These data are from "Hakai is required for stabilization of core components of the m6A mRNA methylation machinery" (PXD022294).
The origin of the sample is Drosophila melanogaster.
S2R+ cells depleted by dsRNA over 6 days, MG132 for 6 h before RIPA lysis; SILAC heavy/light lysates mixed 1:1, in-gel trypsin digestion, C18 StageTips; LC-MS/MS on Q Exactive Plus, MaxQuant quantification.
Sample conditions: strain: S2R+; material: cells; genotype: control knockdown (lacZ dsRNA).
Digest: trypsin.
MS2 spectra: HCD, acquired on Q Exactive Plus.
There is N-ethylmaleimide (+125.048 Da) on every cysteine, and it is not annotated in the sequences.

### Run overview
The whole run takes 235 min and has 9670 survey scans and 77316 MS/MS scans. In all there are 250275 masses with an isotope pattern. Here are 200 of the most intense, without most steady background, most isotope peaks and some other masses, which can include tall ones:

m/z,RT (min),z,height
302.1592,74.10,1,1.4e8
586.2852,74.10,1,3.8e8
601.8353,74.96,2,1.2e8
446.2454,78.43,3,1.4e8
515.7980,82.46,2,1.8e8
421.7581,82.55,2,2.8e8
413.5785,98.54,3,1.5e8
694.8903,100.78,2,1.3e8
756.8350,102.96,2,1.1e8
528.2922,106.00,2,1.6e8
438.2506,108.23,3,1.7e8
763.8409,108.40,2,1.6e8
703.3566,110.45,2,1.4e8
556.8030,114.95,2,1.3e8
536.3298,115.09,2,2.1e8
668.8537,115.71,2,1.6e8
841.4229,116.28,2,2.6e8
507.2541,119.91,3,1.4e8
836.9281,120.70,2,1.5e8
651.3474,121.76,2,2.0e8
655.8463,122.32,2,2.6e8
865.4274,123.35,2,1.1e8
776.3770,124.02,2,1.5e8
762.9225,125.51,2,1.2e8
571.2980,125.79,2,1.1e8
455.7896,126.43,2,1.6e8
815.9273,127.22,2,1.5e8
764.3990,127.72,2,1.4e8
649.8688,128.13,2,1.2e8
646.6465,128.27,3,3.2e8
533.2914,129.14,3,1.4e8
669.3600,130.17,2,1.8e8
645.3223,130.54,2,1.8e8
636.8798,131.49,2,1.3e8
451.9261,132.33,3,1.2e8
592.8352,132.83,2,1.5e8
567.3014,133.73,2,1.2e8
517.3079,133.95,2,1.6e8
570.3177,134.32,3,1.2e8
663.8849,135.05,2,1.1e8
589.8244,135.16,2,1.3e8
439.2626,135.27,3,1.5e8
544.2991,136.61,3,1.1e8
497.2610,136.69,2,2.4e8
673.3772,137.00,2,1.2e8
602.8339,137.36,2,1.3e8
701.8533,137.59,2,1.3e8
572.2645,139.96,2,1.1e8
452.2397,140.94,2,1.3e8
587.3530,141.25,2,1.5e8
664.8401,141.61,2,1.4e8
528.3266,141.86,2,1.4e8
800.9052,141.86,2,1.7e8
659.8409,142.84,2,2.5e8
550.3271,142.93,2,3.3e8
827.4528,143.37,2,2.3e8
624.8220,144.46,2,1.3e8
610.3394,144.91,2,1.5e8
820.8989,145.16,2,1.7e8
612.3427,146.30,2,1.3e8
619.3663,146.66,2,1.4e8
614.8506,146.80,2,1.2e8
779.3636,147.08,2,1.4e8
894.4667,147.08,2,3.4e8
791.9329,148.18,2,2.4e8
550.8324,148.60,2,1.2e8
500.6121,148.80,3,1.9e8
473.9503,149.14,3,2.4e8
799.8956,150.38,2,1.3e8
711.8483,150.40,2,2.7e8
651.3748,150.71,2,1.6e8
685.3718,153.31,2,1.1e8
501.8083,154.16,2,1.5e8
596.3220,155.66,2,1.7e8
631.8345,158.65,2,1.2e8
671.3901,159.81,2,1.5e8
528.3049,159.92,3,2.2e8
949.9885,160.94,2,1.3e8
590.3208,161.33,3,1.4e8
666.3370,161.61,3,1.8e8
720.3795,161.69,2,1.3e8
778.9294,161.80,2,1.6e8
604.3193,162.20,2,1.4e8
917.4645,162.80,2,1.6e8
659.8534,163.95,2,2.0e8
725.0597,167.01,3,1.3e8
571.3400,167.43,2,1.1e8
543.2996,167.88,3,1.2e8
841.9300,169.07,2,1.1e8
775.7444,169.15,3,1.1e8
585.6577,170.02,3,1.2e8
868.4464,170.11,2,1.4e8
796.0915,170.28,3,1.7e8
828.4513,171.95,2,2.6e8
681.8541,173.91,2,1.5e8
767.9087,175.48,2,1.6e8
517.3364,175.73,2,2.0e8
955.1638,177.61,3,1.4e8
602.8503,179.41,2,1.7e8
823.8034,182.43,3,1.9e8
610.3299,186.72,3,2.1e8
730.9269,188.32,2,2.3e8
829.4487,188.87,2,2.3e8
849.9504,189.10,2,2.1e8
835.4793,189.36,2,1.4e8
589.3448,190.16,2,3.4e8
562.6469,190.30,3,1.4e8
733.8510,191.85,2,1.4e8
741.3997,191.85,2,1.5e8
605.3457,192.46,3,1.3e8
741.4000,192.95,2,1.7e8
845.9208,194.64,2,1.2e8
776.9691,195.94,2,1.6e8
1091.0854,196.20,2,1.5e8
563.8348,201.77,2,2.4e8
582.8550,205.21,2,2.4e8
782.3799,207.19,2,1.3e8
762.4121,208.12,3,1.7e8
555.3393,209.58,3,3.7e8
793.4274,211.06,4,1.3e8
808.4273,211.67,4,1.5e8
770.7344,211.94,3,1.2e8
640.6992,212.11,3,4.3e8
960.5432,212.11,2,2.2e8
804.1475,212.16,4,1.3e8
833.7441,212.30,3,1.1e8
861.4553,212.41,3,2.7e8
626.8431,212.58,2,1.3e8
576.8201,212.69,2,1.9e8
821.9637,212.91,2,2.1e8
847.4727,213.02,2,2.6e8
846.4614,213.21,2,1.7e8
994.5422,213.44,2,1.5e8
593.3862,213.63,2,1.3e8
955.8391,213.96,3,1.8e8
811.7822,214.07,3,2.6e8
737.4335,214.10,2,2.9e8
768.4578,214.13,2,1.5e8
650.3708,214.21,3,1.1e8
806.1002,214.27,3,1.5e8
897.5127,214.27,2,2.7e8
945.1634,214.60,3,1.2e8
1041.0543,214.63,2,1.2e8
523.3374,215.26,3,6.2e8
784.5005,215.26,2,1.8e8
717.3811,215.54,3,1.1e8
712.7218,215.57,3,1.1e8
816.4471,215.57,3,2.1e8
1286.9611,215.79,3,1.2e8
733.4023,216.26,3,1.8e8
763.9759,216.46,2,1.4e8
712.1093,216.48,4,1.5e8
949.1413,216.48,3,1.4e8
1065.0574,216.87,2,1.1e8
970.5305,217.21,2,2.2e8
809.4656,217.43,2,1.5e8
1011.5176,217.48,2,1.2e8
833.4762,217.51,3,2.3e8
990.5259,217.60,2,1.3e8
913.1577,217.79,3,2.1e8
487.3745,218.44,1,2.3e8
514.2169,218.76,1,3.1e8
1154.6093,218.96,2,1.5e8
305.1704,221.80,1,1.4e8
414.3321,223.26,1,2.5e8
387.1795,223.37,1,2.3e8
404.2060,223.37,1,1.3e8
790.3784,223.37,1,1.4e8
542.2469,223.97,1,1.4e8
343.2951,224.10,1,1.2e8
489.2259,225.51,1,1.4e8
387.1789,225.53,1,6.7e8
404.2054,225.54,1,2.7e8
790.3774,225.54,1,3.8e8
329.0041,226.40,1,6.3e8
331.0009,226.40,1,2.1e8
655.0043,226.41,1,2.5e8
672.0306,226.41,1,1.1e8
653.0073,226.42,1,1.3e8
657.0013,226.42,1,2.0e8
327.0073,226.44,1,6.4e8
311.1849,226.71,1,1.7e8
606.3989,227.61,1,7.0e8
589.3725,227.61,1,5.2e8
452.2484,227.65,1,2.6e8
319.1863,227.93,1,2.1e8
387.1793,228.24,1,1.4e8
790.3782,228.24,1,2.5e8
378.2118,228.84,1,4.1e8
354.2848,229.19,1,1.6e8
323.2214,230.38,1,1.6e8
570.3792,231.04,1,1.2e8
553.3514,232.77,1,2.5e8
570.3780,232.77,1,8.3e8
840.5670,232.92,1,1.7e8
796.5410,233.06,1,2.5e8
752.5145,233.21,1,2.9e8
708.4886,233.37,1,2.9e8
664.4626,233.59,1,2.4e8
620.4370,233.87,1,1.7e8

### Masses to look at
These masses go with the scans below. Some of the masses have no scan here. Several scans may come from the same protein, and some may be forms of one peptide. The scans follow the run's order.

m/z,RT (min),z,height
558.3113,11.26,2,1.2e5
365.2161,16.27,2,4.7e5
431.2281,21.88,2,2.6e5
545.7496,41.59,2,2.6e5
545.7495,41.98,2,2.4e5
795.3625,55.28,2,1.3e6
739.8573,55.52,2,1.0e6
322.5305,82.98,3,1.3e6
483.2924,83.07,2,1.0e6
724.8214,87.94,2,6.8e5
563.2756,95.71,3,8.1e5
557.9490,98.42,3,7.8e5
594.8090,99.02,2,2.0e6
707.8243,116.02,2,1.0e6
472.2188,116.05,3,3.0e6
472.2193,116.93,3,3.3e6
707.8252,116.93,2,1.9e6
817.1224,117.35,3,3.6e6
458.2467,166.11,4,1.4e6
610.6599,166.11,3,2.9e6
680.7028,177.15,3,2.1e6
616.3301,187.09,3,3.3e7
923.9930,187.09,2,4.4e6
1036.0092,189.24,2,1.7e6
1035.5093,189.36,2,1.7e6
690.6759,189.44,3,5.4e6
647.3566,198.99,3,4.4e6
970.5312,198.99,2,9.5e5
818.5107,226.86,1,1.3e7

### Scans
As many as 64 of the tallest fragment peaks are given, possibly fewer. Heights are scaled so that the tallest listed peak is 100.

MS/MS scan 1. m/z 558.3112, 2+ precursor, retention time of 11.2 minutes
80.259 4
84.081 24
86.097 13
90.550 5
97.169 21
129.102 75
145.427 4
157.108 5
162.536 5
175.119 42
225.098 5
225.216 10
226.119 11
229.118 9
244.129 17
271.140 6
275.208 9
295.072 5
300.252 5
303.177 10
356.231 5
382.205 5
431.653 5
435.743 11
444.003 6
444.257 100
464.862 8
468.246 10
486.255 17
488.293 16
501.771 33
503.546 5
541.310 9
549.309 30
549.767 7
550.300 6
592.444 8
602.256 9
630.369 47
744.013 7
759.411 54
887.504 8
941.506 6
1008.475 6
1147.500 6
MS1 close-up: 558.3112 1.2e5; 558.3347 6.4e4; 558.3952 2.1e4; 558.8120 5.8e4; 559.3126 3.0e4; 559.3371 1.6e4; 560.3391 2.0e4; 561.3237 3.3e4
Interpreted peaks: 84.081 is K-NH3 immonium; 86.097 is L/I immonium; 157.108 is y1-H2O; 175.119 is y1; 229.118 is b2; 244.129 is int DK; 435.743 is y8-NH3++; 444.257 is y8++; 468.246 is b4-H2O; 486.255 is b4; 488.293 is y4; 501.771 is y9++; 549.309 is precursor-H2O++; 630.369 is y6; 759.411 is y7; 887.504 is y8; 941.506 is b9
Best candidate: LDKEAAANKR
ID confidence: 0.99

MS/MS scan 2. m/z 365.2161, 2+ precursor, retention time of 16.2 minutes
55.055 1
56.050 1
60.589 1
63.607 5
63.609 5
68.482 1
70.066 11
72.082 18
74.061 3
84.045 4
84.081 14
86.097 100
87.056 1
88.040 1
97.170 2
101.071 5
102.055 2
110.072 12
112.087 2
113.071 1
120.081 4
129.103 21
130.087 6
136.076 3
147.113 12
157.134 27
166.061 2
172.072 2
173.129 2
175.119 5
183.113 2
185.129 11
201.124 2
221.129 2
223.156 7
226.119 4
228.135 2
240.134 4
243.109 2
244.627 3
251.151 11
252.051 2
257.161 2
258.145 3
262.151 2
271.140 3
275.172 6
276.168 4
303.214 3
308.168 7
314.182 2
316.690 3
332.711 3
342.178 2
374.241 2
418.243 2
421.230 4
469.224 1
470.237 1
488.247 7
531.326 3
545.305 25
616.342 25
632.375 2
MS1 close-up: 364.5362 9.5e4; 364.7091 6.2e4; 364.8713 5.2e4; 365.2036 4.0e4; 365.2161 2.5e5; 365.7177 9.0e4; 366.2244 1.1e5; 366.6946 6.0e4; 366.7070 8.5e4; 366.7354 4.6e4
Interpreted peaks: 72.082 is V immonium; 84.045 is Q-NH3 immonium; 84.081 is K-NH3 immonium; 86.097 is L/I immonium; 87.056 is N immonium; 101.071 is Q immonium; 129.103 is y1-H2O; 130.087 is y1-NH3; 147.113 is y1; 157.134 is a2; 172.072 is int GN; 185.129 is b2; 228.135 is int VQ; 243.109 is int AGN; 257.161 is y2-H2O; 258.145 is y2-NH3; 271.140 is int GNV; 275.172 is y2; 342.178 is int NVQ; 374.241 is y3; 545.305 is y5; 616.342 is y6
Best candidate: LAGNVQK
ID confidence: 0.80

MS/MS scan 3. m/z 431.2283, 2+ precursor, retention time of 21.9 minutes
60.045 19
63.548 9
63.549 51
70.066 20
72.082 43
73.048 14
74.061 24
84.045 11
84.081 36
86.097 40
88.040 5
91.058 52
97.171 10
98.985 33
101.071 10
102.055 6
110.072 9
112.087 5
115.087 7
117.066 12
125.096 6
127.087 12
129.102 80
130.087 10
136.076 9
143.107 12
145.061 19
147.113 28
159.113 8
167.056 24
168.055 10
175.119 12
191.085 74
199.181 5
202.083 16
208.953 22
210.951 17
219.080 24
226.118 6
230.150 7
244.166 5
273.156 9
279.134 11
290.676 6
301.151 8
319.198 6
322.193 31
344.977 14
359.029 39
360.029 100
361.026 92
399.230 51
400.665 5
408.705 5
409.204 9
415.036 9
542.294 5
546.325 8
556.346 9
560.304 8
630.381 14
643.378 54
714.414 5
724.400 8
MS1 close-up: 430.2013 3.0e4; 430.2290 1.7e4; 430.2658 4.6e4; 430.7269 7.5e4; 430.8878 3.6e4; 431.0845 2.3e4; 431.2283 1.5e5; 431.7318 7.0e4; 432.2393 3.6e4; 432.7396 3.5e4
Interpreted peaks: 70.066 is P immonium; 72.082 is V immonium; 74.061 is T immonium; 84.045 is Q-NH3 immonium; 84.081 is K-NH3 immonium; 101.071 is Q immonium; 129.102 is y1-H2O; 130.087 is y1-NH3; 147.113 is y1; 191.085 is a2; 219.080 is b2; 319.198 is y3; 322.193 is y6++; 399.230 is precursor-CH4SO++; 546.325 is y5; 643.378 is y6; 714.414 is y7
Best candidate: M[+15.9949]APQVTAK
ID confidence: 0.80

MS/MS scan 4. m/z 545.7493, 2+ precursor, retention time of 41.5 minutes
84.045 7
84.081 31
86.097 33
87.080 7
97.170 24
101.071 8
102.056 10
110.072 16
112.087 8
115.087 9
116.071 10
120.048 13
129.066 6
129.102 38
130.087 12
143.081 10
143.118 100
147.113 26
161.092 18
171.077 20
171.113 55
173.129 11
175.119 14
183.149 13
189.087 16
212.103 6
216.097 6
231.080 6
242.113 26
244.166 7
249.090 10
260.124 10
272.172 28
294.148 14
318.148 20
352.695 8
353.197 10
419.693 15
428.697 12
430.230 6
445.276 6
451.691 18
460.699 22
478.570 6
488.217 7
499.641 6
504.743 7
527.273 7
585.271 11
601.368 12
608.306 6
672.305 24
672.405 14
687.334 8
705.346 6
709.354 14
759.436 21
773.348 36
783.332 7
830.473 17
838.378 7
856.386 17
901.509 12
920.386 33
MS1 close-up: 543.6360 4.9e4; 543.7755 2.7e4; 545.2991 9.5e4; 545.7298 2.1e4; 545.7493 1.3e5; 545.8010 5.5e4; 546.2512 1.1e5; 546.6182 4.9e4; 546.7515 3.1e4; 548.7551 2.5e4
Interpreted peaks: 84.045 is Q-NH3 immonium; 84.081 is K-NH3 immonium; 86.097 is L/I immonium; 101.071 is Q immonium; 129.102 is y1-H2O; 130.087 is y1-NH3; 143.118 is a2; 147.113 is y1; 171.113 is b2; 231.080 is int M[+15.9949]T-H2O; 249.090 is int M[+15.9949]T; 294.148 is y2; 318.148 is b3; 428.697 is y7-CH4SO++; 451.691 is y7-H2O++; 460.699 is y7++; 488.217 is b5-H2O; 585.271 is y4; 608.306 is y5-CH4SO; 672.305 is y5; 709.354 is y6-CH4SO; 773.348 is y6; 856.386 is y7-CH4SO; 920.386 is y7
Best candidate: GIM[+15.9949]TSYQM[+15.9949]K
ID confidence: 0.99
Probably mixed in: STAASAGVGVAAK (2+, m/z 545.30): 189.087 is b2; 260.124 is b3; 445.276 is y5; 601.368 is y7; 672.405 is y8; 759.436 is y9; 830.473 is y10; 901.509 is y11

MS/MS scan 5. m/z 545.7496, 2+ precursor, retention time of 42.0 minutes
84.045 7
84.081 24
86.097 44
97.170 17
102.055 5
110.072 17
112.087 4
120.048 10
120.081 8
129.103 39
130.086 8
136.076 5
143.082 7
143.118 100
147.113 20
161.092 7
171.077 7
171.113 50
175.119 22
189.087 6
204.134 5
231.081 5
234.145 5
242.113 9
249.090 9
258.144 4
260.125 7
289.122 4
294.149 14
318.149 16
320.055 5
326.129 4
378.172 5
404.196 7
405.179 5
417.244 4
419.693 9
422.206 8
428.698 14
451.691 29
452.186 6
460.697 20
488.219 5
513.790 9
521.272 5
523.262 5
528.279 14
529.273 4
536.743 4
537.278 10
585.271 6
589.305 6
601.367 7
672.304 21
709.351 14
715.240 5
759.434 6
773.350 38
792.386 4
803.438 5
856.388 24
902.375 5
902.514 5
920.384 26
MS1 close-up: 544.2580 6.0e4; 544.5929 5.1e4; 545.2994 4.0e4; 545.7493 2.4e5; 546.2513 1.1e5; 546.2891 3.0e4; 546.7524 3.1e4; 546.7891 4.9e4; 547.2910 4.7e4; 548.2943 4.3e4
Same precursor as scan 4 and at about the same time. Shared peaks include scan 4's b3, y1, y2, y4, y5, y6, y7 and y7++.
Interpreted peaks: 84.045 is Q-NH3 immonium; 84.081 is K-NH3 immonium; 86.097 is L/I immonium; 129.103 is y1-H2O; 130.086 is y1-NH3; 136.076 is Y immonium; 143.118 is a2; 147.113 is y1; 161.092 is int TS-CO; 171.077 is int TS-H2O; 171.113 is b2; 189.087 is int TS; 231.081 is int M[+15.9949]T-H2O; 249.090 is int M[+15.9949]T; 294.149 is y2; 318.149 is b3; 378.172 is y6-H2O++; 404.196 is y3-H2O; 405.179 is y3-NH3; 422.206 is y3; 428.698 is y7-CH4SO++; 451.691 is y7-H2O++; 452.186 is y7-NH3++; 460.697 is y7++; 488.219 is b5-H2O; 521.272 is y4-CH4SO; 536.743 is precursor-H2O++; 585.271 is y4; 672.304 is y5; 709.351 is y6-CH4SO; 773.350 is y6; 856.388 is y7-CH4SO; 902.375 is y7-H2O; 920.384 is y7
Best candidate: GIM[+15.9949]TSYQM[+15.9949]K
ID confidence: 0.99

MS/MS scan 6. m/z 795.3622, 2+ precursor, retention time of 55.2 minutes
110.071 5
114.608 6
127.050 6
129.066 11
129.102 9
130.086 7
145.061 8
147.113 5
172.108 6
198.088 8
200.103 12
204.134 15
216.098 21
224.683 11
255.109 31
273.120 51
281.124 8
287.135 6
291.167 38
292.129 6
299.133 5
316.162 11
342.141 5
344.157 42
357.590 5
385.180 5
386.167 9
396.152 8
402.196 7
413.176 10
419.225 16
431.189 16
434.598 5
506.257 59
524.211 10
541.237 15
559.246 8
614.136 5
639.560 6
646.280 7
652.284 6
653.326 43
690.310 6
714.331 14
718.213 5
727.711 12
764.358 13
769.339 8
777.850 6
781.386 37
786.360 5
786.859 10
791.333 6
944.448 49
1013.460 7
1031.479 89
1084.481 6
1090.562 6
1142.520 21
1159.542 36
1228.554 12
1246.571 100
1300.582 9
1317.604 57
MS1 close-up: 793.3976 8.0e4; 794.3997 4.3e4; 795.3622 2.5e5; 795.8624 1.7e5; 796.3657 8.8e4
Interpreted peaks: 127.050 is b2-H2O; 129.102 is y1-H2O; 130.086 is y1-NH3; 145.061 is b2; 147.113 is y1; 172.108 is int QA-CO; 198.088 is int SQ-H2O; 200.103 is int QA; 204.134 is y2; 216.098 is int SQ; 255.109 is b3-H2O; 273.120 is b3; 287.135 is int SQA; 291.167 is y3; 292.129 is int YQ; 316.162 is a4; 344.157 is b4; 402.196 is y4-NH3; 413.176 is b5-H2O; 419.225 is y4; 431.189 is b5; 506.257 is y5; 541.237 is b6-H2O; 559.246 is b6; 646.280 is b7; 653.326 is y6; 714.331 is y13-H2O++; 764.358 is y7-NH3; 781.386 is y7; 786.360 is precursor-H2O++; 791.333 is b8-H2O; 944.448 is y8; 1013.460 is y9-H2O; 1031.479 is y9; 1142.520 is y10-NH3; 1159.542 is y10; 1228.554 is y11-H2O; 1246.571 is y11; 1300.582 is y12-NH3; 1317.604 is y12
Best candidate: GSQASQSYQFSQSGK
ID confidence: 0.99

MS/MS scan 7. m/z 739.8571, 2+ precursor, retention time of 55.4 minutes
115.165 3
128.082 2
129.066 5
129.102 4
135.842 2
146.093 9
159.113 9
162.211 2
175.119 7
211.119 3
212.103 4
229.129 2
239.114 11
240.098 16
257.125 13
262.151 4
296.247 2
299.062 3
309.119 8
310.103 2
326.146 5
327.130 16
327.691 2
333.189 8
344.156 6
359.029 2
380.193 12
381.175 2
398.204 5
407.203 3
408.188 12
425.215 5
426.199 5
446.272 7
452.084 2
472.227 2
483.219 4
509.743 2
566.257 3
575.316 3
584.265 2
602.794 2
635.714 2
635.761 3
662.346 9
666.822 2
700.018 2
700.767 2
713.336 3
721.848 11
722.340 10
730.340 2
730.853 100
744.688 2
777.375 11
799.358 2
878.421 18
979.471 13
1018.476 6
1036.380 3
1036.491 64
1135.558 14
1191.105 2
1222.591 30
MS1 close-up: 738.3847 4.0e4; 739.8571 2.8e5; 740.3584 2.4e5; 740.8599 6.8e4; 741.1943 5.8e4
Interpreted peaks: 175.119 is y1; 229.129 is a2; 239.114 is b2-H2O; 240.098 is b2-NH3; 257.125 is b2; 262.151 is y2; 326.146 is b3-H2O; 327.130 is b3-NH3; 333.189 is y3; 344.156 is b3; 425.215 is b4-H2O; 426.199 is b4-NH3; 446.272 is y4; 483.219 is b5-NH3; 509.743 is y10-H2O++; 575.316 is y5; 584.265 is b6-NH3; 602.794 is y12-H2O++; 662.346 is y6; 666.822 is y13-H2O++; 730.853 is precursor-H2O++; 777.375 is y7; 799.358 is b8-H2O; 878.421 is y8; 979.471 is y9; 1018.476 is y10-H2O; 1036.491 is y10; 1135.558 is y11; 1222.591 is y12
Best candidate: QQSVGTTDSEIASR
ID confidence: 0.99

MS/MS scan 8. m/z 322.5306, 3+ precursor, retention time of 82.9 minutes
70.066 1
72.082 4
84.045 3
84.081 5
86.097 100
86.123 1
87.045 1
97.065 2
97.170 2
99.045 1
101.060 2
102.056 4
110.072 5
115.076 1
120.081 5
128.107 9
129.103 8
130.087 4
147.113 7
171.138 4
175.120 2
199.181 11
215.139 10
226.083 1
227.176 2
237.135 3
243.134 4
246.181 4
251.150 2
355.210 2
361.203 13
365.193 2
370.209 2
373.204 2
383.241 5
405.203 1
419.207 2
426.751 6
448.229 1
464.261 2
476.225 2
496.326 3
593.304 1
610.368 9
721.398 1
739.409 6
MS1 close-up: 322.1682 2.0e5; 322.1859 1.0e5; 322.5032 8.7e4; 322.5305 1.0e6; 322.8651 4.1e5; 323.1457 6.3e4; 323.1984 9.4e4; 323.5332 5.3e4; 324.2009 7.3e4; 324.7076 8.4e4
Interpreted peaks: 72.082 is V immonium; 84.045 is E-H2O immonium; 84.081 is K-NH3 immonium; 86.097 is L/I immonium; 102.056 is E immonium; 110.072 is H immonium; 129.103 is y1-H2O; 130.087 is y1-NH3; 147.113 is y1; 199.181 is a2; 215.139 is int LE-CO; 227.176 is b2; 237.135 is int HV; 243.134 is int LE; 246.181 is y2; 251.150 is int LH; 361.203 is y6-H2O++; 365.193 is int NLH; 370.209 is y6++; 383.241 is y3; 426.751 is y7++; 464.261 is int NLHV; 496.326 is y4; 610.368 is y5; 721.398 is y6-H2O; 739.409 is y6
Best candidate: LLENLHVK
ID confidence: 0.99

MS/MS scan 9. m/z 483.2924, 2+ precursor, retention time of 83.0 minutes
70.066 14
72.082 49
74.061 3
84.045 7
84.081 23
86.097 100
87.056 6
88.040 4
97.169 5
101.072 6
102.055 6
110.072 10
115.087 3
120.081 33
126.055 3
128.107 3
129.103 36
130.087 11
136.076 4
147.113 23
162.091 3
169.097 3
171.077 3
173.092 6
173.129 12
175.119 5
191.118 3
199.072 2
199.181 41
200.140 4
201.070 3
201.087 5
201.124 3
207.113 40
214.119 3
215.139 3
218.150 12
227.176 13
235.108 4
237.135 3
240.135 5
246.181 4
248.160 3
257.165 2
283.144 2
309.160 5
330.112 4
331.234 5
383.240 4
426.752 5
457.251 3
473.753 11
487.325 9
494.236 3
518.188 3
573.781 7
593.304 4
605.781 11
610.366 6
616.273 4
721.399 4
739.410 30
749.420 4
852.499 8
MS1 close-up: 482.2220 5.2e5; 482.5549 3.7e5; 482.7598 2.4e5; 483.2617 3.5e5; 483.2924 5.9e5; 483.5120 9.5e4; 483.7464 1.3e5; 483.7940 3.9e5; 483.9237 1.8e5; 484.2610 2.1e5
The same neutral mass as scan 8, at another charge and at about the same time. Recurring here: that scan's b2, y1, y2, y3, y5, y6 and y7++.
Interpreted peaks: 72.082 is V immonium; 84.045 is E-H2O immonium; 84.081 is K-NH3 immonium; 86.097 is L/I immonium; 87.056 is N immonium; 102.055 is E immonium; 110.072 is H immonium; 129.103 is y1-H2O; 130.087 is y1-NH3; 147.113 is y1; 199.181 is a2; 227.176 is b2; 237.135 is int HV; 246.181 is y2; 383.240 is y3; 426.752 is y7++; 494.236 is int ENLH; 610.366 is y5; 721.399 is y6-H2O; 739.410 is y6; 852.499 is y7
Best candidate: LLENLHVK
ID confidence: 0.99

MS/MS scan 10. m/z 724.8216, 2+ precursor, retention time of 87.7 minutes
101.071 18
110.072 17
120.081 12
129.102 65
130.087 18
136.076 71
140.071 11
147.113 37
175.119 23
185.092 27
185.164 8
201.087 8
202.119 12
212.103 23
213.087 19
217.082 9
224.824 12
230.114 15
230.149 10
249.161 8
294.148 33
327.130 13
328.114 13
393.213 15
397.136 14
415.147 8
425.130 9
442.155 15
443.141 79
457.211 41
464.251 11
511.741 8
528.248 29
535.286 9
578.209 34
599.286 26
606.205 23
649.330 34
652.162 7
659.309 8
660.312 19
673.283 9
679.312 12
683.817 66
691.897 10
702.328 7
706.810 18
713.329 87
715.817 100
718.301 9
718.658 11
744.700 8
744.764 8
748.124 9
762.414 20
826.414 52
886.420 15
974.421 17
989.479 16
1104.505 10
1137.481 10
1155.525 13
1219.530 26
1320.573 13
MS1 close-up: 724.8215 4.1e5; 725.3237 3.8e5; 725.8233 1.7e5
Interpreted peaks: 101.071 is a1; 129.102 is y1-H2O; 130.087 is y1-NH3; 136.076 is Y immonium; 147.113 is y1; 202.119 is a2; 212.103 is b2-H2O; 213.087 is b2-NH3; 217.082 is int TD; 230.114 is b2; 230.149 is y2-CH4SO; 294.148 is y2; 327.130 is b3-H2O; 328.114 is b3-NH3; 393.213 is y3-CH4SO; 442.155 is b4-H2O; 443.141 is b4-NH3; 457.211 is y3; 464.251 is y4-CH4SO; 528.248 is y4; 535.286 is y5-CH4SO; 599.286 is y5; 606.205 is b5-NH3; 649.330 is y6-CH4SO; 713.329 is y6; 715.817 is precursor-H2O++; 718.301 is b6-H2O; 762.414 is y7-CH4SO; 826.414 is y7; 974.421 is b9-H2O; 989.479 is y8; 1104.505 is y9; 1137.481 is b10-H2O; 1155.525 is y10-CH4SO; 1219.530 is y10; 1320.573 is y11
Best candidate: QTDDYINAAYM[+15.9949]K
ID confidence: 0.99

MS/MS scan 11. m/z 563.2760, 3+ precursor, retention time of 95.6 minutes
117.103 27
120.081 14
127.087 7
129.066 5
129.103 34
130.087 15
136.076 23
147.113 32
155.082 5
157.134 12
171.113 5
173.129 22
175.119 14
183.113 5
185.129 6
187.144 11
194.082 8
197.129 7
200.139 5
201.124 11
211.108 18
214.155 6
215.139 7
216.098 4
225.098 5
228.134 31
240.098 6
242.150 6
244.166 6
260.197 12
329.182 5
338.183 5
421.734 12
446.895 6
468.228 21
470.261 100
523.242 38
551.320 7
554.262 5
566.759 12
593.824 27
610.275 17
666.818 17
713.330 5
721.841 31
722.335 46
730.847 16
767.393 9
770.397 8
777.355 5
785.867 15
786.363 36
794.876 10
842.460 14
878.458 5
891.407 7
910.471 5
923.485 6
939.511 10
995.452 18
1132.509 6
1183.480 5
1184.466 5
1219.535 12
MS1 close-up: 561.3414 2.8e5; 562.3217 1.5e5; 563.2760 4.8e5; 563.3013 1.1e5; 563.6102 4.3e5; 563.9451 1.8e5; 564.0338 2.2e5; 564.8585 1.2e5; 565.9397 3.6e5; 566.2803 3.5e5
Interpreted peaks: 129.103 is y1-H2O; 130.087 is y1-NH3; 136.076 is Y immonium; 147.113 is y1; 173.129 is int LS-CO; 183.113 is int LS-H2O; 200.139 is a2; 201.124 is int LS; 211.108 is b2-NH3; 214.155 is int QL-CO; 225.098 is int SH; 228.134 is b2; 242.150 is int QL; 260.197 is y2; 329.182 is int QLS; 338.183 is b3-H2O; 551.320 is y4; 566.759 is y8++; 610.275 is y9++; 666.818 is y10++; 721.841 is y11-H2O++; 722.335 is y11-NH3++; 730.847 is y11++; 767.393 is y6; 785.867 is y12-H2O++; 786.363 is y12-NH3++; 794.876 is y12++; 995.452 is y7; 1132.509 is y8; 1219.535 is y9
Best candidate: VQQLSHCSEYQLK
ID confidence: 0.99

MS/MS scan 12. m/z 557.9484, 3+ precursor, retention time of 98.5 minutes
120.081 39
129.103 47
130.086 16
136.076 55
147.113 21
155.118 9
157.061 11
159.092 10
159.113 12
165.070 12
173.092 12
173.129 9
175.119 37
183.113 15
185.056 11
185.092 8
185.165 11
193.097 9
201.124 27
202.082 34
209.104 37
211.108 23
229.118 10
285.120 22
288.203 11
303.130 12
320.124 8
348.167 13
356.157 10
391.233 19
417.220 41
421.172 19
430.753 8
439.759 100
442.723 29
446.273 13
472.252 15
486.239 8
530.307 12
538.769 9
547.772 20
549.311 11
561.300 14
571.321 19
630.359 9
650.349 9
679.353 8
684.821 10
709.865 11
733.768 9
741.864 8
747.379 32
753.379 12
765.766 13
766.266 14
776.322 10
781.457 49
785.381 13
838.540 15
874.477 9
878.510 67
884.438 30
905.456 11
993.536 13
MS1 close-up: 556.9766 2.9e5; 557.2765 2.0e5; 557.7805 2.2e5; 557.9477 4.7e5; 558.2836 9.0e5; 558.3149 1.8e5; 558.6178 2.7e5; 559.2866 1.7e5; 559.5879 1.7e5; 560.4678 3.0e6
Interpreted peaks: 120.081 is F immonium; 129.103 is y1-H2O; 130.086 is y1-NH3; 147.113 is y1; 185.056 is b2-NH3; 202.082 is b2; 285.120 is b3-H2O; 303.130 is b3; 320.124 is int GFD; 356.157 is b4-H2O; 391.233 is y7++; 421.172 is int TGFD; 430.753 is y8-H2O++; 439.759 is y8++; 472.252 is y4; 571.321 is y5; 776.322 is b8-H2O; 781.457 is y7; 878.510 is y8; 993.536 is y9
Best candidate: SNTATGFDPPIVSHTK
ID confidence: 0.99

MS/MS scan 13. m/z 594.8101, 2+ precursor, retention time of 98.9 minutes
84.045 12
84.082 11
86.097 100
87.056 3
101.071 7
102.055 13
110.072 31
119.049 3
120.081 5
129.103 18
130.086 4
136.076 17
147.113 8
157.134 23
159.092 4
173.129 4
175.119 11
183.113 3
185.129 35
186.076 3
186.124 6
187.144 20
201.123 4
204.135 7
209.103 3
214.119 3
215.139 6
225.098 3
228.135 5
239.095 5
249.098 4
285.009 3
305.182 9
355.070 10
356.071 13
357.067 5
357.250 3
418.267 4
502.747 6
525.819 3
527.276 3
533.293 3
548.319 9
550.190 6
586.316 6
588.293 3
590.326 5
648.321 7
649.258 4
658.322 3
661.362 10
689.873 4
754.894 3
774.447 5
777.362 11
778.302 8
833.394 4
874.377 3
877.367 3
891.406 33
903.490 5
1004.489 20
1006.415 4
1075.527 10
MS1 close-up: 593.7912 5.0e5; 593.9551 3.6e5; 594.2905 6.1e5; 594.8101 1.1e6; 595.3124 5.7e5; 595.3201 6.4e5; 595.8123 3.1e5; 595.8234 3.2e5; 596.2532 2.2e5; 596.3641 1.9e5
Interpreted peaks: 84.045 is E-H2O immonium; 84.082 is K-NH3 immonium; 86.097 is L/I immonium; 87.056 is N immonium; 102.055 is E immonium; 129.103 is y1-H2O; 130.086 is y1-NH3; 147.113 is y1; 157.134 is a2; 185.129 is b2; 186.124 is y2-H2O; 187.144 is int IT-CO; 204.135 is y2; 215.139 is int IT; 228.135 is int IN; 305.182 is y3; 418.267 is y4; 502.747 is y9++; 533.293 is y5; 648.321 is y6; 777.362 is y7; 874.377 is y8-NH3; 891.406 is y8; 1004.489 is y9; 1075.527 is y10
Best candidate: IAINEDDITGK
ID confidence: 0.99

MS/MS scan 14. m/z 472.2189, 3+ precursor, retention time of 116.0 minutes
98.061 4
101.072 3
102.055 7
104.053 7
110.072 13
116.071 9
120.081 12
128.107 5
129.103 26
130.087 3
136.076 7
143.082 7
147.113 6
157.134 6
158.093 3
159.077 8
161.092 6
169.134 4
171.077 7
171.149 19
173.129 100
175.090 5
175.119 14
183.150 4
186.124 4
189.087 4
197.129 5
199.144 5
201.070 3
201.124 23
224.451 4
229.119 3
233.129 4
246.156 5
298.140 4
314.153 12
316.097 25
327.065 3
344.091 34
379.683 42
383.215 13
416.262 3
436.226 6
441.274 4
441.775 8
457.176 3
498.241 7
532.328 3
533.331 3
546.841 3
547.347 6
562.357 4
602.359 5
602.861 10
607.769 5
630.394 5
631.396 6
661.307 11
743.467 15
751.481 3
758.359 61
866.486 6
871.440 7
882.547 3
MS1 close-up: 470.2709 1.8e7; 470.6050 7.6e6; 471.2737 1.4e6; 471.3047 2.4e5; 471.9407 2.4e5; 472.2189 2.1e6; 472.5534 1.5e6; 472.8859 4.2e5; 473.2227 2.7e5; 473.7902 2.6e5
Interpreted peaks: 110.072 is H immonium; 136.076 is Y immonium; 158.093 is y1-NH3; 173.129 is a2; 175.119 is y1; 201.124 is b2; 229.119 is int LD; 246.156 is y2; 298.140 is b3-H2O; 316.097 is int DC-CO; 344.091 is int DC; 379.683 is y6++; 383.215 is y3; 436.226 is y7++; 457.176 is int LDC; 498.241 is y4; 607.769 is y9++; 661.307 is y5; 758.359 is y6; 871.440 is y7
Best candidate: SLDCLPYDHAR
ID confidence: 0.99

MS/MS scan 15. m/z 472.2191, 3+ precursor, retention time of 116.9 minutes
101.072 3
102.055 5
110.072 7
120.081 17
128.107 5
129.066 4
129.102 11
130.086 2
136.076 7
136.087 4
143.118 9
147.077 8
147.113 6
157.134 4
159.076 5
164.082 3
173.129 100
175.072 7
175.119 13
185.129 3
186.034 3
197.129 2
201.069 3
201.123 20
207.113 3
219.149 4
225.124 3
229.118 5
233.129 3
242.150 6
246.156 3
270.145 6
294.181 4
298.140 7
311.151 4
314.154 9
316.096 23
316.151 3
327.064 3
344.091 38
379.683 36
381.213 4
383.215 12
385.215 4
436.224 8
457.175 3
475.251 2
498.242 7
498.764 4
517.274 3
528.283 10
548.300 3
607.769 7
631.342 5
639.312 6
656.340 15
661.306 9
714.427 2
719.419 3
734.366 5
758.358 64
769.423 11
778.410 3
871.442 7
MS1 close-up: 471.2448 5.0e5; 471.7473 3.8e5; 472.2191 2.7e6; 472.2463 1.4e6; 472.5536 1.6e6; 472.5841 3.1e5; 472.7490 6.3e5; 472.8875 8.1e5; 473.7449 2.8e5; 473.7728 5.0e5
Same precursor as scan 14. Recurring here: that scan's y3, y4, y5, y6, y6++, y7, y7++ and y9++.
Interpreted peaks: 110.072 is H immonium; 136.076 is Y immonium; 173.129 is a2; 175.119 is y1; 201.123 is b2; 229.118 is int LD; 246.156 is y2; 298.140 is b3-H2O; 316.096 is int DC-CO; 316.151 is b3; 344.091 is int DC; 379.683 is y6++; 383.215 is y3; 436.224 is y7++; 457.175 is int LDC; 498.242 is y4; 607.769 is y9++; 661.306 is y5; 758.358 is y6; 871.442 is y7
Best candidate: SLDCLPYDHAR
ID confidence: 0.99

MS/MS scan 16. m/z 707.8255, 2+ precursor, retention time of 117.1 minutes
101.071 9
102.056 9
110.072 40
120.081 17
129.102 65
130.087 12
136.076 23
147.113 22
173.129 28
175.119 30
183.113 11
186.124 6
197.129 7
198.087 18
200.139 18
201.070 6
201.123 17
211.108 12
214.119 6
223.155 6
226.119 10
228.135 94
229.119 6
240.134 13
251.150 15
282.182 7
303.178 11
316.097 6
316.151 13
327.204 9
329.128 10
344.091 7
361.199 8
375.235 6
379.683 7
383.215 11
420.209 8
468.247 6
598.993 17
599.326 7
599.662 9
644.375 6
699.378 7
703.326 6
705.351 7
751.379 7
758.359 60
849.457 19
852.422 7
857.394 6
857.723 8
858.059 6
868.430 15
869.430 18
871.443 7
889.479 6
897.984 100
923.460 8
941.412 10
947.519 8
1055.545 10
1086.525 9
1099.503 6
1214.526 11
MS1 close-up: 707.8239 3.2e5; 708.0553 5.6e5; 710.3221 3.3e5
Same neutral mass as scan 15, in a different charge state and at about the same time. The peaks in common include scan 15's b2, b3, y1, y3, y6, y6++ and y7.
Interpreted peaks: 110.072 is H immonium; 136.076 is Y immonium; 173.129 is a2; 175.119 is y1; 183.113 is b2-H2O; 201.123 is b2; 316.151 is b3; 379.683 is y6++; 383.215 is y3; 758.359 is y6; 871.443 is y7; 1099.503 is y8; 1214.526 is y9
Best candidate: SLDCLPYDHAR
ID confidence: 0.99

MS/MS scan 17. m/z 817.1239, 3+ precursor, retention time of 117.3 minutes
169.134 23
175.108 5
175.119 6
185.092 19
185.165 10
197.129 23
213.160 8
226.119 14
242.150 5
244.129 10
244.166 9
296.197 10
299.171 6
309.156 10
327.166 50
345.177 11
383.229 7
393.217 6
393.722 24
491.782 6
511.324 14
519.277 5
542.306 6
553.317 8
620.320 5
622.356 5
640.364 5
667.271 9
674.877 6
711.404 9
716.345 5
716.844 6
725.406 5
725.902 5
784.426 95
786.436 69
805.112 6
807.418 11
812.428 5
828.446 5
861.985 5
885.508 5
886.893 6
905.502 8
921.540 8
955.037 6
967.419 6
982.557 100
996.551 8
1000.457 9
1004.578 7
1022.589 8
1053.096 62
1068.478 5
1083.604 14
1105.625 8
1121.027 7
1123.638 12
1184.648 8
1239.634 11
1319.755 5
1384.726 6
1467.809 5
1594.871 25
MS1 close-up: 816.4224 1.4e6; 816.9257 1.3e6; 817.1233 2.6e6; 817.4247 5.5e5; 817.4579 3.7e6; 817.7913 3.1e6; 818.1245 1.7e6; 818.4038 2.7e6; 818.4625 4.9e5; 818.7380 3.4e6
Interpreted peaks: 169.134 is int PV-CO; 197.129 is int PV; 226.119 is b3-H2O; 244.129 is b3; 244.166 is y2; 296.197 is int PVV; 327.166 is b4-H2O; 345.177 is b4; 383.229 is int PVVS; 393.722 is y8++; 491.782 is y10++; 511.324 is int PVVSK; 519.277 is y5; 542.306 is y11++; 622.356 is b7-H2O; 640.364 is b7; 674.877 is b14-H2O++; 725.406 is b15-H2O++; 725.902 is b15-H2O++ isotope; 786.436 is y8; 861.985 is y17++; 885.508 is y9; 905.502 is y18++; 955.037 is y19++; 982.557 is y10; 1004.578 is y20++; 1083.604 is y11; 1184.648 is y12; 1384.726 is y14; 1467.809 is b15; 1594.871 is y16
Best candidate: AATTPVVSKPIAETTPVPAVSSTPK
ID confidence: 0.99

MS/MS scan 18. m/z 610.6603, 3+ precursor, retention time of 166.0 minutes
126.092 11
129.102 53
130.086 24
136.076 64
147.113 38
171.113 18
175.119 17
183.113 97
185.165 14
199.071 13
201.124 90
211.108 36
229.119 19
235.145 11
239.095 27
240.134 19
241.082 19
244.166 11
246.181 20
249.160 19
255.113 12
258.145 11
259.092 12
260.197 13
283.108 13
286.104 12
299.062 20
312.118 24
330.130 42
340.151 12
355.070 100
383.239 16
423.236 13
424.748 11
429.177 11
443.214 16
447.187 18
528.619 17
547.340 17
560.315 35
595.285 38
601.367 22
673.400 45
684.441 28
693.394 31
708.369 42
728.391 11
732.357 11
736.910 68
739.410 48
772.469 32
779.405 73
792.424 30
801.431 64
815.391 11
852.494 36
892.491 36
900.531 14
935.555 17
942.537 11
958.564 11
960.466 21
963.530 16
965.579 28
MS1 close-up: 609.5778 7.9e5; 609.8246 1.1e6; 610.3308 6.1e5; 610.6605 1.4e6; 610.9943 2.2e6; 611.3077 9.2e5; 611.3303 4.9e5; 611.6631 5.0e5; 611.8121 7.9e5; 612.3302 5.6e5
Against scan 9, the neutral mass is about 864.39 Da heavier. Shared peaks include that scan's y1, y2, y3, y6 and y7.
Interpreted peaks: 129.102 is y1-H2O; 130.086 is y1-NH3; 136.076 is Y immonium; 147.113 is y1; 201.124 is a2; 211.108 is b2-H2O; 229.119 is b2; 246.181 is y2; 340.151 is b3-H2O; 383.239 is y3; 547.340 is y9++; 693.394 is y11++; 728.391 is y12-NH3++; 736.910 is y12++; 739.410 is y6; 792.424 is y13-H2O++; 801.431 is y13++; 852.494 is y7; 960.466 is b8-H2O; 965.579 is y8
Best candidate: EVESYEKLLENLHVK
ID confidence: 0.99

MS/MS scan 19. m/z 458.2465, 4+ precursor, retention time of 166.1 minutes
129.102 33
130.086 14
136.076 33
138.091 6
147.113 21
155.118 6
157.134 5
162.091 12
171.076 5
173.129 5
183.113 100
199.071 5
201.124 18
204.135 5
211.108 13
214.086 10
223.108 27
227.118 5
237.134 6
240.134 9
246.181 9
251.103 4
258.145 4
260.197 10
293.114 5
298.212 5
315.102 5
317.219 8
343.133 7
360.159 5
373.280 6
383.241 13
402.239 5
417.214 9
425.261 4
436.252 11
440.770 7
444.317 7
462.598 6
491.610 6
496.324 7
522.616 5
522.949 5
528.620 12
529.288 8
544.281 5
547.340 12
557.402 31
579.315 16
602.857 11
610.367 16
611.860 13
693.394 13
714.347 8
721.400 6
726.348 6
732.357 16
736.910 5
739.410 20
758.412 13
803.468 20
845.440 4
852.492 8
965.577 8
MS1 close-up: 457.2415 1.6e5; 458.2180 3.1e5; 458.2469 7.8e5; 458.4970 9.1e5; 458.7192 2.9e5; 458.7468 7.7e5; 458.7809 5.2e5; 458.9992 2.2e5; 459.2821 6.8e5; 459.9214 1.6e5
The same neutral mass as scan 18, in a different charge state and at about the same time. Shared peaks include scan 18's y2, y3, y6, y7, y8, y9++, y11++ and y12++.
Interpreted peaks: 129.102 is y1-H2O; 130.086 is y1-NH3; 136.076 is Y immonium; 147.113 is y1; 201.124 is a2; 211.108 is b2-H2O; 246.181 is y2; 383.241 is y3; 462.598 is y11+++; 491.610 is y12+++; 496.324 is y4; 547.340 is y9++; 602.857 is y10-H2O++; 610.367 is y5; 611.860 is y10++; 693.394 is y11++; 721.400 is y6-H2O; 736.910 is y12++; 739.410 is y6; 852.492 is y7; 965.577 is y8
Best candidate: EVESYEKLLENLHVK
ID confidence: 0.99

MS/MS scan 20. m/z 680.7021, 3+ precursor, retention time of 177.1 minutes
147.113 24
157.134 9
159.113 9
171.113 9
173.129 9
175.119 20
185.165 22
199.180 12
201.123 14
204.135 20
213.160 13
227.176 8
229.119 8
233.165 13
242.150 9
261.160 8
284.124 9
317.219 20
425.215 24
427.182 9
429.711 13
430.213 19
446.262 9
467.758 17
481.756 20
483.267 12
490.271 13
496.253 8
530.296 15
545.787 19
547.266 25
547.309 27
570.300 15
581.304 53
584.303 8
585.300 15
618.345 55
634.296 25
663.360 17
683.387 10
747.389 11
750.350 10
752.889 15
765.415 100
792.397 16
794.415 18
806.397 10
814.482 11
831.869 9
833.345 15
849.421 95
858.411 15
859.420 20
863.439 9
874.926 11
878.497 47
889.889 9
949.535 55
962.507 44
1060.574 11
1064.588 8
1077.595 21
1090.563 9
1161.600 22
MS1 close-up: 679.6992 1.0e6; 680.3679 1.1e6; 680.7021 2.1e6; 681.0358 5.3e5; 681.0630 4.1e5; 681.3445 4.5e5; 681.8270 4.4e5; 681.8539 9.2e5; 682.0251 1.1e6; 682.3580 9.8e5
Interpreted peaks: 147.113 is y1; 159.113 is y3++; 171.113 is int GL; 185.165 is a2; 204.135 is y2; 213.160 is b2; 233.165 is int LF-CO; 242.150 is int LQ; 261.160 is int LF; 317.219 is y3; 425.215 is b9++; 446.262 is y4; 481.756 is b10++; 530.296 is y10-H2O++; 545.787 is b11++; 547.309 is y5; 581.304 is b12++; 618.345 is y6; 663.360 is b7; 765.415 is y7; 792.397 is b8; 849.421 is b9; 878.497 is y8; 949.535 is y9; 962.507 is b10; 1060.574 is y10-NH3; 1077.595 is y10; 1090.563 is b11; 1161.600 is b12
Best candidate: VIAHGGQEGLQALFATELGK at M+1
ID confidence: 0.99

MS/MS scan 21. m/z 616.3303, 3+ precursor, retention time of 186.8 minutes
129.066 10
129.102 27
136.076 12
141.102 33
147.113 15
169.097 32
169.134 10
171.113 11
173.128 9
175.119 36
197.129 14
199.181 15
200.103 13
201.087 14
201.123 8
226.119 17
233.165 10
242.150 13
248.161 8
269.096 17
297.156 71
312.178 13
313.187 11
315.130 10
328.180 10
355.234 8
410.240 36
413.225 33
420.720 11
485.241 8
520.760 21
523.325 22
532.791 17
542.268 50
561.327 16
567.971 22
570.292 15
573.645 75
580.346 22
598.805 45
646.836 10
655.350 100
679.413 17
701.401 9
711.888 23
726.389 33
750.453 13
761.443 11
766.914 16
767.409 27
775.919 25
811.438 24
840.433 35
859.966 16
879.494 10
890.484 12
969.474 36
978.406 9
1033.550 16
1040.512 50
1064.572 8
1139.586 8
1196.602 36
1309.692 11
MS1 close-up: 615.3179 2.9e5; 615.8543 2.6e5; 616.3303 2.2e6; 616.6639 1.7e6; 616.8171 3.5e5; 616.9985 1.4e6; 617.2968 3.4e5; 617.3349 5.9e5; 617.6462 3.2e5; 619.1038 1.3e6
Interpreted peaks: 129.066 is b2; 141.102 is int AP-CO; 169.097 is int AP; 171.113 is int LG; 175.119 is y1; 200.103 is int AQ; 201.087 is int AE; 226.119 is b3; 242.150 is int QL; 297.156 is b4; 312.178 is y2; 313.187 is int AQL; 315.130 is int AEN; 328.180 is y5++; 355.234 is int QLL; 410.240 is int PAQL; 413.225 is y3; 420.720 is y7++; 485.241 is y8++; 520.760 is y9++; 523.325 is int PAQLL; 542.268 is y4; 570.292 is y10++; 573.645 is y16+++; 580.346 is int PAQLLG; 598.805 is y11++; 646.836 is y12-NH3++; 655.350 is y5; 711.888 is y13++; 726.389 is y6; 766.914 is y14-H2O++; 767.409 is y14-NH3++; 775.919 is y14++; 811.438 is y15++; 840.433 is y7; 859.966 is y16++; 969.474 is y8; 1040.512 is y9; 1139.586 is y10; 1196.602 is y11; 1309.692 is y12
Best candidate: GAPAQLLGVAENALETHR
ID confidence: 0.99

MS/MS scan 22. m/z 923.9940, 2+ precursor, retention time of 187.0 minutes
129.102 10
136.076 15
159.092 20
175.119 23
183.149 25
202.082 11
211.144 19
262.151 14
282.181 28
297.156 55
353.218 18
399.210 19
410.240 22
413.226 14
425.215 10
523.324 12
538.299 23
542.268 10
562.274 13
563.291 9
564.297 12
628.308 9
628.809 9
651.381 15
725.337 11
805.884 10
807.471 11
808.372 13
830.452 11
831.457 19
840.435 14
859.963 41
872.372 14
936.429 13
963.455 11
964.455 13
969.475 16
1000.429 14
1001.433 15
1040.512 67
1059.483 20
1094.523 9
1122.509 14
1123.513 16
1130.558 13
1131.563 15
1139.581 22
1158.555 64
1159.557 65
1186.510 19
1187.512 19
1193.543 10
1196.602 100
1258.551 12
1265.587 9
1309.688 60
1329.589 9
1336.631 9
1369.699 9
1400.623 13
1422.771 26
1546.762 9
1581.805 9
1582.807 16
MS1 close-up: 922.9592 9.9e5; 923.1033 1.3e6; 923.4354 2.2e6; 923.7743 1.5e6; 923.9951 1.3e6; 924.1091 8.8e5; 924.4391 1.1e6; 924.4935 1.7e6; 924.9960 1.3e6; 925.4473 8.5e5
Same neutral mass as scan 21, at another charge and at about the same time. Recurring here: that scan's y4, y7, y8, y9, y10, y11, y12 and y16++.
Interpreted peaks: 175.119 is y1; 297.156 is b4; 410.240 is int PAQL; 413.226 is y3; 425.215 is b5; 523.324 is int PAQLL; 538.299 is b6; 542.268 is y4; 651.381 is b7; 807.471 is b9; 840.435 is y7; 859.963 is y16++; 969.475 is y8; 1040.512 is y9; 1139.581 is y10; 1196.602 is y11; 1309.688 is y12; 1422.771 is y13
Best candidate: GAPAQLLGVAENALETHR
ID confidence: 0.99

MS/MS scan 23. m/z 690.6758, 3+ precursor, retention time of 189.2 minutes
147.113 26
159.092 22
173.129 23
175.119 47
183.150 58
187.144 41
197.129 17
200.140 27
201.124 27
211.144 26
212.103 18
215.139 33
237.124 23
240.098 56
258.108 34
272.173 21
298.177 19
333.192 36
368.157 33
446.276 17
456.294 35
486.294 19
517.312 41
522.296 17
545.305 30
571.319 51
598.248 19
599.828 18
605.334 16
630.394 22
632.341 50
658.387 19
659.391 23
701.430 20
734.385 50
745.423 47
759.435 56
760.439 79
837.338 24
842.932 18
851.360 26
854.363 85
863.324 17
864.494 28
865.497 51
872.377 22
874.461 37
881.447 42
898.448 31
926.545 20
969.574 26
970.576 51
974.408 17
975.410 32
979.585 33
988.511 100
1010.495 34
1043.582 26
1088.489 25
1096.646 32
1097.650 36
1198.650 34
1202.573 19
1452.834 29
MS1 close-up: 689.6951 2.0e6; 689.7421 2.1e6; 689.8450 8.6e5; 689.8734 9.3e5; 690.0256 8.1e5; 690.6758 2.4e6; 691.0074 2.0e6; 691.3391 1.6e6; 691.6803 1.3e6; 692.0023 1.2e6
Interpreted peaks: 147.113 is y1; 159.092 is W immonium; 240.098 is b2-H2O; 258.108 is b2; 333.192 is y2; 368.157 is b3-H2O; 446.276 is y3; 517.312 is y4; 599.828 is y10++; 632.341 is y5; 745.423 is y6; 842.932 is y14++; 854.363 is b7-H2O; 872.377 is b7; 874.461 is y7; 898.448 is y15-NH3++; 988.511 is y8; 1198.650 is y10
Best candidate: EQQENKDPLNELDALWK
ID confidence: 0.99

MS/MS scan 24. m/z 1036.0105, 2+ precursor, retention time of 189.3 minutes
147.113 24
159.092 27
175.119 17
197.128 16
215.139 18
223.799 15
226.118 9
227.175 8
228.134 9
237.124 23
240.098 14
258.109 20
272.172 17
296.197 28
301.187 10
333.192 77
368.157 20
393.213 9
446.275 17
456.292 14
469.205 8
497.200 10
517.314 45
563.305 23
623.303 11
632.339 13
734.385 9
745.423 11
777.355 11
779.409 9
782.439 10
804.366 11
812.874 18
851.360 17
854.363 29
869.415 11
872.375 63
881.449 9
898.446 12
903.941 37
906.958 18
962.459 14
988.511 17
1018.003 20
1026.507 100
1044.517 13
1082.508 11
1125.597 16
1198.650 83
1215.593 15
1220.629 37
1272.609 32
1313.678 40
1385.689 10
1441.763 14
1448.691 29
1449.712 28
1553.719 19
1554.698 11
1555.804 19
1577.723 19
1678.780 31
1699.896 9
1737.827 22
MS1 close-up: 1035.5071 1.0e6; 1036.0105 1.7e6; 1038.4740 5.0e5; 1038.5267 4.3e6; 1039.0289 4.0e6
Interpreted peaks: 147.113 is y1; 159.092 is W immonium; 228.134 is int LN; 240.098 is b2-H2O; 258.109 is b2; 333.192 is y2; 368.157 is b3-H2O; 446.275 is y3; 497.200 is b4-H2O; 517.314 is y4; 632.339 is y5; 745.423 is y6; 777.355 is b13++; 804.366 is b14-NH3++; 812.874 is b14++; 854.363 is b7-H2O; 869.415 is b15++; 872.375 is b7; 898.446 is y15-NH3++; 906.958 is y15++; 962.459 is b16++; 988.511 is y8; 1026.507 is precursor-H2O++; 1082.508 is b9; 1198.650 is y10; 1313.678 is y11; 1441.763 is y12; 1553.719 is b13; 1555.804 is y13; 1737.827 is b15
Best candidate: EQQENKDPLNELDALWK at M+1
ID confidence: 0.99

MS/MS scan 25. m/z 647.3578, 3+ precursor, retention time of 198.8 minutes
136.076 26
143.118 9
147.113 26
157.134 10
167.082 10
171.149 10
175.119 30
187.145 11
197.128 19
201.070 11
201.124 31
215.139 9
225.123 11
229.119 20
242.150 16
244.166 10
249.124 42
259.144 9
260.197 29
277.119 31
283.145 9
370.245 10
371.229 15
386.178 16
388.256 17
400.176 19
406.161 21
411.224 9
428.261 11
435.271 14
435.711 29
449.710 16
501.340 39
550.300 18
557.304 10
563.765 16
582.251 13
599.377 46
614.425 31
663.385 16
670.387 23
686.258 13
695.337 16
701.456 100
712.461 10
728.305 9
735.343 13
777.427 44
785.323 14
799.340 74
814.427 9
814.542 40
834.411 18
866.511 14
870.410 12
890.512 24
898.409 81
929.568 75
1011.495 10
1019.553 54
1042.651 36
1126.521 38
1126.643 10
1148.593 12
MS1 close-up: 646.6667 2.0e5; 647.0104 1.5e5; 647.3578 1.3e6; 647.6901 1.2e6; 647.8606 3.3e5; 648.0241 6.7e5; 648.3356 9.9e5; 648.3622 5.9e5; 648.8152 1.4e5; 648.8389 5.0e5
Interpreted peaks: 147.113 is y1; 201.124 is b2; 229.119 is int LD; 242.150 is int LQ; 260.197 is y2; 370.245 is y3-H2O; 371.229 is y3-NH3; 388.256 is y3; 400.176 is b8++; 449.710 is b9++; 501.340 is y4; 563.765 is b11++; 614.425 is y5; 701.456 is y6; 728.305 is b7; 735.343 is b8-CH4SO; 799.340 is b8; 814.542 is y7; 834.411 is b9-CH4SO; 870.410 is a9; 898.409 is b9; 929.568 is y8; 1011.495 is b10; 1042.651 is y9; 1126.521 is b11
Best candidate: LSM[+15.9949]HGADAVLDLSLLQLK
ID confidence: 0.99

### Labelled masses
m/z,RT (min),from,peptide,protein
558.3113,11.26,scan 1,LDKEAAANKR,mop
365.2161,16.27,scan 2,LAGNVQK (uncertain),"mop, if the peptide is right"
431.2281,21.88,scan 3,M[+15.9949]APQVTAK (uncertain),"mop, if the peptide is right"
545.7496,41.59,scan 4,GIM[+15.9949]TSYQM[+15.9949]K,mop
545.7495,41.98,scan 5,GIM[+15.9949]TSYQM[+15.9949]K,mop
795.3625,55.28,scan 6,GSQASQSYQFSQSGK,mop
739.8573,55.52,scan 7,QQSVGTTDSEIASR,mop
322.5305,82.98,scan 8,LLENLHVK,mop
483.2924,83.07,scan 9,LLENLHVK,mop
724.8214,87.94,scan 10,QTDDYINAAYM[+15.9949]K,mop
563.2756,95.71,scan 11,VQQLSHCSEYQLK,mop
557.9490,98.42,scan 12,SNTATGFDPPIVSHTK,mop
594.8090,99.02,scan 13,IAINEDDITGK,mop
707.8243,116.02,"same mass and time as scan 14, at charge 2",SLDCLPYDHAR,mop
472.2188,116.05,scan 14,SLDCLPYDHAR,mop
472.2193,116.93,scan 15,SLDCLPYDHAR,mop
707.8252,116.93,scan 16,SLDCLPYDHAR,mop
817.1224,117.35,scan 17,AATTPVVSKPIAETTPVPAVSSTPK,mop
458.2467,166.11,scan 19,EVESYEKLLENLHVK,mop
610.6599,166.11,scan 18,EVESYEKLLENLHVK,mop
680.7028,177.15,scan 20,VIAHGGQEGLQALFATELGK at M+1,mop
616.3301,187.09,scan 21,GAPAQLLGVAENALETHR,mop
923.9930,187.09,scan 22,GAPAQLLGVAENALETHR,mop
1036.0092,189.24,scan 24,EQQENKDPLNELDALWK at M+1,mop
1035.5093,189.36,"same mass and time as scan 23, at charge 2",EQQENKDPLNELDALWK,mop
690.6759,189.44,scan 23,EQQENKDPLNELDALWK,mop
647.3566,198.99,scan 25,LSM[+15.9949]HGADAVLDLSLLQLK,mop
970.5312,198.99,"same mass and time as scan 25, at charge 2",LSM[+15.9949]HGADAVLDLSLLQLK,mop
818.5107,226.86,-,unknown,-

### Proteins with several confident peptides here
- Scans 1, 4, 5, 6, 7, 8, 9, 10, 11, 12, 13, 14, 15, 16, 17, 18, 19, 20, 21, 22, 23, 24 and 25: 16 peptides of SD03094p (mop, Q960G3). These scans cover residues 580-610, 715-739, 1228-1272, 1512-1526, 1545-1554, 1568-1578, 1584-1595, 1664-1694, 1699-1716, 1803-1811 and 1820-1836 of its 1838 residues. Scans 2 and 3 may belong here too.